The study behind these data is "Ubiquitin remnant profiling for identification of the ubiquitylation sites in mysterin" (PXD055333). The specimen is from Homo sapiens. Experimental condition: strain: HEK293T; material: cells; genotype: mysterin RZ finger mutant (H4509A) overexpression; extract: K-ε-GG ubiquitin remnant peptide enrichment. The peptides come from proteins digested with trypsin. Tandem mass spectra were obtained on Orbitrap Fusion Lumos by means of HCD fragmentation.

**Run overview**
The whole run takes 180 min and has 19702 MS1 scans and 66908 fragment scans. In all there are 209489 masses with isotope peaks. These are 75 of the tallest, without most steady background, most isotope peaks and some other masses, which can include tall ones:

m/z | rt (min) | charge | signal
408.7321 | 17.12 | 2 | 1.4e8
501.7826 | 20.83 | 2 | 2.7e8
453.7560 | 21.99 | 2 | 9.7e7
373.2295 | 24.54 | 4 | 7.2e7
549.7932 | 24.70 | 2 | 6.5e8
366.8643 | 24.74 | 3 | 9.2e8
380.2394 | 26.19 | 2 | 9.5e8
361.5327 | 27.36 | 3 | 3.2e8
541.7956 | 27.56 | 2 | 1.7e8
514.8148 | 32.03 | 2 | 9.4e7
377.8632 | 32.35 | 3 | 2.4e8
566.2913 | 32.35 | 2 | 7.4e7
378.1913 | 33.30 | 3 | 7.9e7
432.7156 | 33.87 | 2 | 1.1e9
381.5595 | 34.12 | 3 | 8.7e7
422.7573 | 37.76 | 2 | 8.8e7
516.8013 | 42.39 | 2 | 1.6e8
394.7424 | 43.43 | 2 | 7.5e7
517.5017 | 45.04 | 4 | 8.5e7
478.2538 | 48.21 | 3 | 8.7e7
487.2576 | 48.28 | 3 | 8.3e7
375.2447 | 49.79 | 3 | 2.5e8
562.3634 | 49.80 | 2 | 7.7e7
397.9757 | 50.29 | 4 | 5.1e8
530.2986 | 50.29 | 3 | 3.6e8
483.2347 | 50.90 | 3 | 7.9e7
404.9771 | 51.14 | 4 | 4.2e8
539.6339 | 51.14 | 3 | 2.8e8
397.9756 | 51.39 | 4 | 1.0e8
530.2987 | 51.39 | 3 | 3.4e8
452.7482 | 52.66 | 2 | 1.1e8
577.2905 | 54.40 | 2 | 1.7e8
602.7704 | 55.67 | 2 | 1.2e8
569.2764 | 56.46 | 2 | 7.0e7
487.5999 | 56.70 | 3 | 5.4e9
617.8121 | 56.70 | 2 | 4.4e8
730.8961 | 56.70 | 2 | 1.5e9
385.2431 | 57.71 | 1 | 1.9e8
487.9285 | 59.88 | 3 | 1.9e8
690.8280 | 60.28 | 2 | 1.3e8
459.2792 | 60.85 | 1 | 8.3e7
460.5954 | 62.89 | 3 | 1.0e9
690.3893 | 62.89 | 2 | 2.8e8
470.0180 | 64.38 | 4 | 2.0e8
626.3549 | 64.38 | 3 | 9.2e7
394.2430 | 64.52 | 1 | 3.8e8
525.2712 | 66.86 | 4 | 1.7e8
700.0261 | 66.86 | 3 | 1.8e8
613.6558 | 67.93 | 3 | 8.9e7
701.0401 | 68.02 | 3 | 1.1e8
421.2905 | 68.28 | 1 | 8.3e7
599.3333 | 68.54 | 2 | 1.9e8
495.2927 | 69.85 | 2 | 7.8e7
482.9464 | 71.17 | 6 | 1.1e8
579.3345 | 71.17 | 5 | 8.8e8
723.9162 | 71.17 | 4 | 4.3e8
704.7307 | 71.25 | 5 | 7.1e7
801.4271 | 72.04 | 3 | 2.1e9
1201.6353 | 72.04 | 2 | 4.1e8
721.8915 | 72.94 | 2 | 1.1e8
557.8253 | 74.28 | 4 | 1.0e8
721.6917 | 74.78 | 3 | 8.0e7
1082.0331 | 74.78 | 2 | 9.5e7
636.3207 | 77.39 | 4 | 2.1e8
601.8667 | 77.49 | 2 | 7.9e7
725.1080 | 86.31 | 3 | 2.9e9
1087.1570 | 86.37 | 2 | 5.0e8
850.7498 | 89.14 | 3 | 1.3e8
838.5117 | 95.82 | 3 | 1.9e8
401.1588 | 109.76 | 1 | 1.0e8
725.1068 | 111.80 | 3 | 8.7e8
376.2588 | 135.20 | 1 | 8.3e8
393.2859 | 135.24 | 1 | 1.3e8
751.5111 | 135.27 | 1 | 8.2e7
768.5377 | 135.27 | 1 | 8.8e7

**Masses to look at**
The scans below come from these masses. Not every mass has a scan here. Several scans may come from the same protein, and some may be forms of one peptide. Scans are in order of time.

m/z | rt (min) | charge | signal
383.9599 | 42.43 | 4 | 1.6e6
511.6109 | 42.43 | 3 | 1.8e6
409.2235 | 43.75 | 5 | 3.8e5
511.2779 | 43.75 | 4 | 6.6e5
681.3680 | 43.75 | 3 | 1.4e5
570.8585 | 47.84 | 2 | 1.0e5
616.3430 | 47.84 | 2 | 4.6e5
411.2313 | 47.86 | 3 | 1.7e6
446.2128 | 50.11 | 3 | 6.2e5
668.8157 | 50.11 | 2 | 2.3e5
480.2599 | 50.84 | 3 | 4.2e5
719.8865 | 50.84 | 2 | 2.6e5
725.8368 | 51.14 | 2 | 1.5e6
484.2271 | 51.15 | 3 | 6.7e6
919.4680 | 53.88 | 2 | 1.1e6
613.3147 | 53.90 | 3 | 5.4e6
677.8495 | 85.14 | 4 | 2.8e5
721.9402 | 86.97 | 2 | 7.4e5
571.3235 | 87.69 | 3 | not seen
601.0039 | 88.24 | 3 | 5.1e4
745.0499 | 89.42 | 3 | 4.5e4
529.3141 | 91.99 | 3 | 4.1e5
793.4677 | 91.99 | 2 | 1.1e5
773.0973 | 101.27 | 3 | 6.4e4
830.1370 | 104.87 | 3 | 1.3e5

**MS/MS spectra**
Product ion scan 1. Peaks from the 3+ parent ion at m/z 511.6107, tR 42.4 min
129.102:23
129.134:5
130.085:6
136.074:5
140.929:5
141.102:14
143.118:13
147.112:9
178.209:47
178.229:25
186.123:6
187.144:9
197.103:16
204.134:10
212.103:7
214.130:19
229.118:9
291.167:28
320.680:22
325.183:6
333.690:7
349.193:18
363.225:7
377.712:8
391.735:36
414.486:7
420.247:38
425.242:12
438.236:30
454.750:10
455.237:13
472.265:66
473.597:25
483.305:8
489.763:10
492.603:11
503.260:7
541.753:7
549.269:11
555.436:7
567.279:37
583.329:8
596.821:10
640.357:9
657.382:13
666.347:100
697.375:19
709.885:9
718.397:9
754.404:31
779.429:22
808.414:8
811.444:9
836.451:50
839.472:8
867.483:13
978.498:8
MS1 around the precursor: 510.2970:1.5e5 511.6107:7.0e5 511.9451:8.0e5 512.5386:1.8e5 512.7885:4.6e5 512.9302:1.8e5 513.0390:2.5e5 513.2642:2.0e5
Top hit: GRPSGK[+114.0429]GIVEFSGK
Chance of being right: 99%
Protein: Non-POU domain-containing octamer-binding protein (NONO, Q15233)
Peak labels:
147.112,y(1)
204.134,y(2)
291.167,y(3)
438.236,y(4)
567.279,y(5)
666.347,y(6)
779.429,y(7)
836.451,y(8)
492.603,y(13)+++
214.130,b(2)
455.237,b(5)
697.375,b(6)
349.193,b(6)++
754.404,b(7)
867.483,b(8)
129.102,y(1)-H2O
130.085,y(1)-NH3
186.123,y(2)-H2O
549.269,y(5)-H2O
197.103,b(2)-NH3
425.242,b(8)-H2O++
229.118,internal-VE

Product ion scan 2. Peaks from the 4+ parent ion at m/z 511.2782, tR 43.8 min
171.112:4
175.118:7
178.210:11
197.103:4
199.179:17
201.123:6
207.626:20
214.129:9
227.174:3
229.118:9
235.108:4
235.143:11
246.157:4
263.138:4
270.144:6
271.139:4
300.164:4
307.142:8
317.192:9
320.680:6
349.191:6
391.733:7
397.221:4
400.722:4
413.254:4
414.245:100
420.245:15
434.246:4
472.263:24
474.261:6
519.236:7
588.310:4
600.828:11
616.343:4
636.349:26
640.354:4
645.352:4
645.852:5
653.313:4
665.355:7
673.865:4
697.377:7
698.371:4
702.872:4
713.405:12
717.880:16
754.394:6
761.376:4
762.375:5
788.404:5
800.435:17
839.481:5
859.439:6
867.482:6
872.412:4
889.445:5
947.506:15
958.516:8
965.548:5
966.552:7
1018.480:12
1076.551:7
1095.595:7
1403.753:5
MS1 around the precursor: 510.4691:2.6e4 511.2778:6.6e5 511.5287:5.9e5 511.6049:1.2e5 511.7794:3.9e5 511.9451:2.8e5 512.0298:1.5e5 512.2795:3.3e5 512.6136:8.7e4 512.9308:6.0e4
Against scan 1, this peptide measures about 509.27 Da heavier. Recurring here: scan 1's b(2), b(6), b(6)++, b(7) and b(8). Moved by the same mass: that scan's y(2) to 713.405 (y(6) here), y(3) to 800.435 (y(7) here), y(4) to 947.506 (y(8) here), y(5) to 1076.551 (y(9) here).
Top hit: GRPSGK[+114.0429]GIVEFSGK[+114.0429]PAAR
Chance of being right: 90%
Protein: Non-POU domain-containing octamer-binding protein (NONO, Q15233)
Peak labels:
175.118,y(1)
246.157,y(2)
317.192,y(3)
414.245,y(4)
207.626,y(4)++
713.405,y(6)
800.435,y(7)
400.722,y(7)++
947.506,y(8)
474.261,y(8)++
1076.551,y(9)
588.310,y(10)++
214.129,b(2)
697.377,b(6)
349.191,b(6)++
754.394,b(7)
867.482,b(8)
434.246,b(8)++
966.552,b(9)
1095.595,b(10)
665.355,b(12)++
300.164,y(3)-NH3
397.221,y(4)-NH3
636.349,y(11)-NH3++
197.103,b(2)-NH3
839.481,a(8)
171.112,internal-GI
201.123,internal-VE-CO
229.118,internal-VE
235.108,internal-FS

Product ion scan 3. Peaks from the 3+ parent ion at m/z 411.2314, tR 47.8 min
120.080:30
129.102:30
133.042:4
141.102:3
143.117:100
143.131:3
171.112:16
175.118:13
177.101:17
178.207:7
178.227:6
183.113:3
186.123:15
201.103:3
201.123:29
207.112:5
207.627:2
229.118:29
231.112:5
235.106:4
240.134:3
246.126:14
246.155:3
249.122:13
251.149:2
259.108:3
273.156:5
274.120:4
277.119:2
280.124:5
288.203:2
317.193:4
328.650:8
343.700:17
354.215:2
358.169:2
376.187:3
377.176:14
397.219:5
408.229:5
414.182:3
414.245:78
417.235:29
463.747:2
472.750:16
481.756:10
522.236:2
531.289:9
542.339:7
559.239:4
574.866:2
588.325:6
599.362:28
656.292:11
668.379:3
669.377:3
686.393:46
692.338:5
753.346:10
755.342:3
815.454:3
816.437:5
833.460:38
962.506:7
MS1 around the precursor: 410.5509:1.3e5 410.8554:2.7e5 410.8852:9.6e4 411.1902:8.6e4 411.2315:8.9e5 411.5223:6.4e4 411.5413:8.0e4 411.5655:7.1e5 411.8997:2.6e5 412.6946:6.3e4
Relative to scan 2, this peptide measures about 810.41 Da lighter. Shared peaks include scan 2's y(1), y(2), y(3), y(4) and y(4)++.
Top hit: GIVEFSGKPAAR
Chance of being right: 99%
Protein: Non-POU domain-containing octamer-binding protein (NONO, Q15233)
Peak labels:
175.118,y(1)
246.155,y(2)
317.193,y(3)
414.245,y(4)
207.627,y(4)++
542.339,y(5)
599.362,y(6)
686.393,y(7)
343.700,y(7)++
833.460,y(8)
417.235,y(8)++
962.506,y(9)
481.756,y(9)++
531.289,y(10)++
171.112,b(2)
397.219,y(4)-NH3
668.379,y(7)-H2O
815.454,y(8)-H2O
816.437,y(8)-NH3
408.229,y(8)-H2O++
472.750,y(9)-H2O++
143.117,a(2)
186.123,internal-GK
201.123,internal-VE-CO
207.112,internal-FS-CO
229.118,internal-VE
235.106,internal-FS
240.134,internal-PAA
249.122,internal-EF-CO
259.108,internal-EF-H2O
273.156,internal-SGK
277.119,internal-EF
354.215,internal-GKPA
376.187,internal-VEF
120.080,imm F

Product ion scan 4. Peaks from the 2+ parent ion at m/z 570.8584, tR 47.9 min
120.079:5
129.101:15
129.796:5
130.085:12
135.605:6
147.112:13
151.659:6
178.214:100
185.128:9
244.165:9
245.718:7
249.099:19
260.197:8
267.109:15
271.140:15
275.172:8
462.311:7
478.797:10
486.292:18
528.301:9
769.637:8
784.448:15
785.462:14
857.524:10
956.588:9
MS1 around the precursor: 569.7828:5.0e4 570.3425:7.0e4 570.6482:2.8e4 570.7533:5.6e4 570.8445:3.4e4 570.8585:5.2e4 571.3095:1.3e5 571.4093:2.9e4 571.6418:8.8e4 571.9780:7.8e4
Top hit: LAVQK[+114.0429]LVQK
Chance of being right: 85%
Alternative assignments: something unlisted, probability 15%
Protein: Vacuole membrane protein 1 (VMP1, Q96GC9)
Peak labels:
147.112,y(1)
275.172,y(2)
244.165,y(4)++
857.524,y(6)
956.588,y(7)
478.797,y(7)++
185.128,b(2)
129.101,y(1)-H2O
130.085,y(1)-NH3

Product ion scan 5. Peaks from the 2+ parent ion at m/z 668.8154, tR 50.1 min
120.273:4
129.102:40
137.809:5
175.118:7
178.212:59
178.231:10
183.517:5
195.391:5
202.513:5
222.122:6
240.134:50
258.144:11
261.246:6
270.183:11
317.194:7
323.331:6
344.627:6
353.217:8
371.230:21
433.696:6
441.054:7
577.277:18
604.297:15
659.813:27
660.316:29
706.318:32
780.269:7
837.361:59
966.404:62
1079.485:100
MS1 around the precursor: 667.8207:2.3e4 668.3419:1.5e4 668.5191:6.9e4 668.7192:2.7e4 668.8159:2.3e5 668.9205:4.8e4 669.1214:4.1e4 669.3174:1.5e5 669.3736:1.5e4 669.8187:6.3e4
Top hit: EKLEMEMEAAR
Chance of being right: 99%
Protein: Non-POU domain-containing octamer-binding protein (NONO, Q15233)
Peak labels:
175.118,y(1)
317.194,y(3)
577.277,y(5)
706.318,y(6)
837.361,y(7)
966.404,y(8)
1079.485,y(9)
604.297,y(10)++
258.144,b(2)
371.230,b(3)
240.134,b(2)-H2O
353.217,b(3)-H2O
659.813,precursor-H2O++
660.316,precursor-H2O++ M+1

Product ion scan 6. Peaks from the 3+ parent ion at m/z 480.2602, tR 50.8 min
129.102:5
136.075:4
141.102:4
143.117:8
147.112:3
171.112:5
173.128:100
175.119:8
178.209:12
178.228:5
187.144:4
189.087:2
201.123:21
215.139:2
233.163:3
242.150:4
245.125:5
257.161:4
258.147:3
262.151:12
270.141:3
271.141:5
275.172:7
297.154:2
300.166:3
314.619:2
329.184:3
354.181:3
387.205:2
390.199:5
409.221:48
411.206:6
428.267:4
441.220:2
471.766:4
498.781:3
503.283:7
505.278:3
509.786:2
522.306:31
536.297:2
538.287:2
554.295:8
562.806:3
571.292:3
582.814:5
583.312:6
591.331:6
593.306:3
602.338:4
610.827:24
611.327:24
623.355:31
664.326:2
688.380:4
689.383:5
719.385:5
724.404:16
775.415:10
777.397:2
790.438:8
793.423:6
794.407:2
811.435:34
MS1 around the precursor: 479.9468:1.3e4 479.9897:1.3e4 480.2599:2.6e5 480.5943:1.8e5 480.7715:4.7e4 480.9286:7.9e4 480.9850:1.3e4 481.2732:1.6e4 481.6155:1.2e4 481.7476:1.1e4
Top hit: SLQGK[+114.0429]STTLFSR
Chance of being right: 99%
Protein: ATP-citrate synthase (ACLY, P53396)
Peak labels:
175.119,y(1)
262.151,y(2)
409.221,y(3)
522.306,y(4)
623.355,y(5)
724.404,y(6)
811.435,y(7)
201.123,b(2)
329.184,b(3)
245.125,y(2)-NH3
505.278,y(4)-NH3
793.423,y(7)-H2O
794.407,y(7)-NH3
610.827,y(10)-H2O++
173.128,a(2)
187.144,internal-TL-CO
189.087,internal-ST
215.139,internal-TL
242.150,internal-LQ
300.166,internal-GK[+114.0429]
611.327,y(10)-H2O++ M+1

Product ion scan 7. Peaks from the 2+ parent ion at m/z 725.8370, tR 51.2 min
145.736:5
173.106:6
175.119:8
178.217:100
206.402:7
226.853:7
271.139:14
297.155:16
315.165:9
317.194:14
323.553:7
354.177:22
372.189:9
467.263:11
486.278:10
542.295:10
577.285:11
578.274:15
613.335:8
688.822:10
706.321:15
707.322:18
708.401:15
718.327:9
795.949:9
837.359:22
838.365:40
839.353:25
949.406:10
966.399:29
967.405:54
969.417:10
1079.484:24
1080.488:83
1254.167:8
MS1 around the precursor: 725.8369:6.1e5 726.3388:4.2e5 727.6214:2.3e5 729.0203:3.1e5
Relative to scan 5, this peptide measures about 114.04 Da heavier. Recurring here: that scan's y(1), y(3), y(5), y(6), y(7), y(8) and y(9). Shifted by that mass: that scan's b(2) to 372.189.
Top hit: EK[+114.0429]LEMEMEAAR
Chance of being right: 99%
Protein: Non-POU domain-containing octamer-binding protein (NONO, Q15233)
Peak labels:
175.119,y(1)
317.194,y(3)
577.285,y(5)
706.321,y(6)
837.359,y(7)
966.399,y(8)
1079.484,y(9)
372.189,b(2)
354.177,b(2)-H2O
467.263,b(3)-H2O

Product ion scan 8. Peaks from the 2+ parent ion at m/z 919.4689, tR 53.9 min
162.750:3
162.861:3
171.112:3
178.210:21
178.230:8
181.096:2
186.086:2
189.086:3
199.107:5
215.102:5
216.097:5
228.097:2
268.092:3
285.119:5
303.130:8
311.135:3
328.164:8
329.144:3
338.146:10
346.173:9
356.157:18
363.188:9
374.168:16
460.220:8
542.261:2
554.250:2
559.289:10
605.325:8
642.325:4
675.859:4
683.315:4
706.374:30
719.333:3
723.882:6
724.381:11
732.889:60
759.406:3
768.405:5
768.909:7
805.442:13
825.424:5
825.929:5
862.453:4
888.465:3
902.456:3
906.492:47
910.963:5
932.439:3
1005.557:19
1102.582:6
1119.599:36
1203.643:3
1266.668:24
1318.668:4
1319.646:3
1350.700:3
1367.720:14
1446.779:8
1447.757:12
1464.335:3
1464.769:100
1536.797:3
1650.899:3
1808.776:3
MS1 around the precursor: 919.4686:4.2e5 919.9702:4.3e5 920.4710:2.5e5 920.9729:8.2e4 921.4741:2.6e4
Top hit: STGGAPTFNVTVTK[+114.0429]TDK
Chance of being right: 99%
Protein: Profilin-1 (PFN1, P07737)
Peak labels:
363.188,y(3)
605.325,y(4)
706.374,y(5)
805.442,y(6)
906.492,y(7)
1005.557,y(8)
1119.599,y(9)
1266.668,y(10)
1367.720,y(11)
1464.769,y(12)
732.889,y(12)++
768.405,y(13)++
825.424,y(15)++
189.086,b(2)
303.130,b(4)
374.168,b(5)
719.333,b(8)
932.439,b(10)
1102.582,y(9)-NH3
1350.700,y(11)-NH3
1447.757,y(12)-NH3
723.882,y(12)-H2O++
724.381,y(12)-NH3++
759.406,y(13)-H2O++
228.097,b(3)-H2O
285.119,b(4)-H2O
356.157,b(5)-H2O
554.250,b(7)-H2O
346.173,a(5)
910.963,precursor-NH3++
171.112,internal-PT-CO
181.096,internal-PT-H2O
186.086,internal-GGA
199.107,internal-PT
216.097,internal-TGG
460.220,internal-PTFN
559.289,internal-PTFNV
768.909,y(13)++ M+1
825.929,y(15)++ M+1

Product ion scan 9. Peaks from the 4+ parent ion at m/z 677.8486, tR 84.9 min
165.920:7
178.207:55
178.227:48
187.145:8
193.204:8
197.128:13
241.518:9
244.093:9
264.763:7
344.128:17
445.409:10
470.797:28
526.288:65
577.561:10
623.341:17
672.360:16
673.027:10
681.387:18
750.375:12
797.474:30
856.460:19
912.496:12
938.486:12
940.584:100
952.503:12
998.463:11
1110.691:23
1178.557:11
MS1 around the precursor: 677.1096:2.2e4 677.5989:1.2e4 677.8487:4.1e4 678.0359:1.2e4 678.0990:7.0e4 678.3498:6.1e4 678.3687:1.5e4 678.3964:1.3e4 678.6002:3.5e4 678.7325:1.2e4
Top hit: PVTVEPMDQLDDEEGLPEK[+114.0429]LVIK
Chance of being right: 70%
Alternative assignments: PVTVEPMDQLDDEEGLPEKLVIK[+114.0429], probability 20%
Too few site-determining ions to place the modification firmly.
Protein: Non-POU domain-containing octamer-binding protein (NONO, Q15233)
Peak labels for the leading candidate:
940.584,y(7)
470.797,y(7)++
1110.691,y(9)
856.460,y(14)++
197.128,b(2)
526.288,b(5)
623.341,b(6)
244.093,internal-DQ
344.128,internal-PMD

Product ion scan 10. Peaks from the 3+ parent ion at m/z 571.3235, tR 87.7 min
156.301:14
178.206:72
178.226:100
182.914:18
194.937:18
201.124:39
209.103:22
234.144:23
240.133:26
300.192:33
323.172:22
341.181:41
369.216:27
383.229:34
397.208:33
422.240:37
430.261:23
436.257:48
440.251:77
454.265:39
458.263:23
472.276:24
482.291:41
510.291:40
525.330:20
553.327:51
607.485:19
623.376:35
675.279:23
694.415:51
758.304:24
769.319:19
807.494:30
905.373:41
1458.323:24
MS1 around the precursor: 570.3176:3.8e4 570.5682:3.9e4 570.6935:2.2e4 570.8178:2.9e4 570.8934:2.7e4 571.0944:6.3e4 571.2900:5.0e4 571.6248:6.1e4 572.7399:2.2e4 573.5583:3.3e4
Top hit: unassigned
Seems to contain ions of: AHMGMFTELAILYSK (3+), giving b(2) 209.103, y(2) 234.144, y(3) 397.208, y(4) 510.291, y(5) 623.376, b(6) 675.279, y(6) 694.415, y(7) 807.494

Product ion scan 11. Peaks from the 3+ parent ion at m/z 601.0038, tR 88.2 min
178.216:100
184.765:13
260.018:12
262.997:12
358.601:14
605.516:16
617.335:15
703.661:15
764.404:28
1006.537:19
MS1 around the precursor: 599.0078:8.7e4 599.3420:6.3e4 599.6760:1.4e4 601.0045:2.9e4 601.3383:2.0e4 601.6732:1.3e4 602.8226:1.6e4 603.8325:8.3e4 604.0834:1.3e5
Top hit: EPLIATAVK[+114.0429]FLQNSR
Chance of being right: 60%
Alternative assignments: something unlisted, probability 40%
Protein: Peroxisomal membrane protein PEX14 (PEX14, O75381), if the peptide is right
Peak labels:
617.335,y(5)
764.404,y(6)
1006.537,y(7)

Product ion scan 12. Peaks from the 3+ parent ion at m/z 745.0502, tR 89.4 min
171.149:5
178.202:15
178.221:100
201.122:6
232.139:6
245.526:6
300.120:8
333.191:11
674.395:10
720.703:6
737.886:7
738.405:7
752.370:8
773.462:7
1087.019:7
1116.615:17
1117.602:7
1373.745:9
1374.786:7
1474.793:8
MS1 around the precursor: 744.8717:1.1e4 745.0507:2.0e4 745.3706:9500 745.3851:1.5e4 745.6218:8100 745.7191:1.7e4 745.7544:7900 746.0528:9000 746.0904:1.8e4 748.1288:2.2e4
Top hit: ENSETVVTGSLDDLVK[+114.0429]VWK
Chance of being right: 90%
Protein: Superkiller complex protein 8 (SKIC8, Q9GZS3)
Peak labels:
333.191,y(2)
674.395,y(4)
773.462,y(5)
1116.615,y(8)
1373.745,y(11)
1474.793,y(12)
737.886,y(12)++

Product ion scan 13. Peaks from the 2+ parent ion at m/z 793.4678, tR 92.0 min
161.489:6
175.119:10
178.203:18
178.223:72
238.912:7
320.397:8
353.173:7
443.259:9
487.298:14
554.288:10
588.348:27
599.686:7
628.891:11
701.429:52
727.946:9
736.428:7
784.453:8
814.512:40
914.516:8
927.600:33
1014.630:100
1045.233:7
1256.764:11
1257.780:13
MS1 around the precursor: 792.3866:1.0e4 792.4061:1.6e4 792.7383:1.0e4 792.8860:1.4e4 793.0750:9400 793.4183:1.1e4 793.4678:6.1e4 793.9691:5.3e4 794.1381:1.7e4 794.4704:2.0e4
Top hit: ESLK[+114.0429]SLILTALQR
Chance of being right: 99%
Protein: Importin-4 (IPO4, Q8TEX9)
Peak labels:
175.119,y(1)
487.298,y(4)
588.348,y(5)
701.429,y(6)
814.512,y(7)
927.600,y(8)
1014.630,y(9)
1256.764,y(10)
628.891,y(10)++
443.259,b(7)++
554.288,b(4)-H2O
784.453,precursor-H2O++

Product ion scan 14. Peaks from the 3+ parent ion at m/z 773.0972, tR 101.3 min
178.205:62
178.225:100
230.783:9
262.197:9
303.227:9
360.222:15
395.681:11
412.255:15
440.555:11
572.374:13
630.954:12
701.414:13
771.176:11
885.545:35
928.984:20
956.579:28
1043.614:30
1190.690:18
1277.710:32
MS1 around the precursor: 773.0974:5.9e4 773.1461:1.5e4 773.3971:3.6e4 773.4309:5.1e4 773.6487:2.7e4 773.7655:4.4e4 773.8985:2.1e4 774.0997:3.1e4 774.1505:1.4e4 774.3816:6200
Top hit: LGLQASDIK[+114.0429]SFSALAELVAAAK
Chance of being right: 90%
Protein: Conserved oligomeric Golgi complex subunit 2 (COG2, Q14746)
Peak labels:
360.222,y(4)
572.374,y(6)
701.414,y(7)
885.545,y(9)
956.579,y(10)
1043.614,y(11)
1190.690,y(12)
1277.710,y(13)
412.255,b(4)

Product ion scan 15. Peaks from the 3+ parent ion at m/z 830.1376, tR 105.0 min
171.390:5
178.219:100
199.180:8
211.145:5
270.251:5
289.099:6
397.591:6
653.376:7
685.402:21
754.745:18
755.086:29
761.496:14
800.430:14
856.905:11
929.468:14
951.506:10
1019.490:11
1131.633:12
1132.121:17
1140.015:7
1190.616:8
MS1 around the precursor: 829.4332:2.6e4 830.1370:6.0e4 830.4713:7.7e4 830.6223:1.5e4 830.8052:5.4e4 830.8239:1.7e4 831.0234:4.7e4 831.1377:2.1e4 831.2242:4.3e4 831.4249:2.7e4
Top hit: LLPPLLQIVC[+57.0215]K[+114.0429]GLEDPSQVVR
Chance of being right: 60%
Alternative assignments: something unlisted, probability 40%
Protein: Importin-4 (IPO4, Q8TEX9), if the peptide is right
Peak labels:
685.402,y(6)
800.430,y(7)
929.468,y(8)
1131.633,y(19)++
754.745,y(19)+++
199.180,a(2)
755.086,y(19)+++ M+1

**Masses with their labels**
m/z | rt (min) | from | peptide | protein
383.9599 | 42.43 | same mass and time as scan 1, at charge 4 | GRPSGK[+114.0429]GIVEFSGK | NONO
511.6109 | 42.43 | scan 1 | GRPSGK[+114.0429]GIVEFSGK | NONO
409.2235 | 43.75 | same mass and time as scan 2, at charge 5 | GRPSGK[+114.0429]GIVEFSGK[+114.0429]PAAR | NONO
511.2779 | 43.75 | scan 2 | GRPSGK[+114.0429]GIVEFSGK[+114.0429]PAAR | NONO
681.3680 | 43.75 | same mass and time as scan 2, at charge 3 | GRPSGK[+114.0429]GIVEFSGK[+114.0429]PAAR | NONO
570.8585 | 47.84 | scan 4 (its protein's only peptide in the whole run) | LAVQK[+114.0429]LVQK | VMP1 (rests on one peptide)
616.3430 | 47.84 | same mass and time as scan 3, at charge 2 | GIVEFSGKPAAR | NONO
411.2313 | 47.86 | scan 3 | GIVEFSGKPAAR | NONO
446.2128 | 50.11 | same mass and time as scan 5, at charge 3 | EKLEMEMEAAR | NONO
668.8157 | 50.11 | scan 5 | EKLEMEMEAAR | NONO
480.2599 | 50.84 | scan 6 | SLQGK[+114.0429]STTLFSR | ACLY
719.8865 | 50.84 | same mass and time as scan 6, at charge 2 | SLQGK[+114.0429]STTLFSR | ACLY
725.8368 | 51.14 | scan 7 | EK[+114.0429]LEMEMEAAR | NONO
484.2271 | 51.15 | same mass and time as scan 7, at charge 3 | EK[+114.0429]LEMEMEAAR | NONO
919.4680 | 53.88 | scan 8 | STGGAPTFNVTVTK[+114.0429]TDK | PFN1
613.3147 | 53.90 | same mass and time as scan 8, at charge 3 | STGGAPTFNVTVTK[+114.0429]TDK | PFN1
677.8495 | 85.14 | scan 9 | PVTVEPMDQLDDEEGLPEK[+114.0429]LVIK (site uncertain) | NONO
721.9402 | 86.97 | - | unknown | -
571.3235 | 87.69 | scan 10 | unknown | -
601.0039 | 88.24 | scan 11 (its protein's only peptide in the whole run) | EPLIATAVK[+114.0429]FLQNSR (uncertain) | PEX14, if the peptide is right (rests on one peptide)
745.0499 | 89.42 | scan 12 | ENSETVVTGSLDDLVK[+114.0429]VWK | SKIC8
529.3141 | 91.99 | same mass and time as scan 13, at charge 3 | ESLK[+114.0429]SLILTALQR | IPO4
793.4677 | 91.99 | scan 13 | ESLK[+114.0429]SLILTALQR | IPO4
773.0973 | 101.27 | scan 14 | LGLQASDIK[+114.0429]SFSALAELVAAAK | COG2
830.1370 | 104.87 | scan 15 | LLPPLLQIVC[+57.0215]K[+114.0429]GLEDPSQVVR (uncertain) | IPO4, if the peptide is right

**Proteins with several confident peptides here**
- Scans 1, 2, 3, 5, 7 and 9: 5 peptides of Non-POU domain-containing octamer-binding protein (NONO, Q15233). These scans cover residues 185-202, 221-243 and 294-304 of its 471 residues.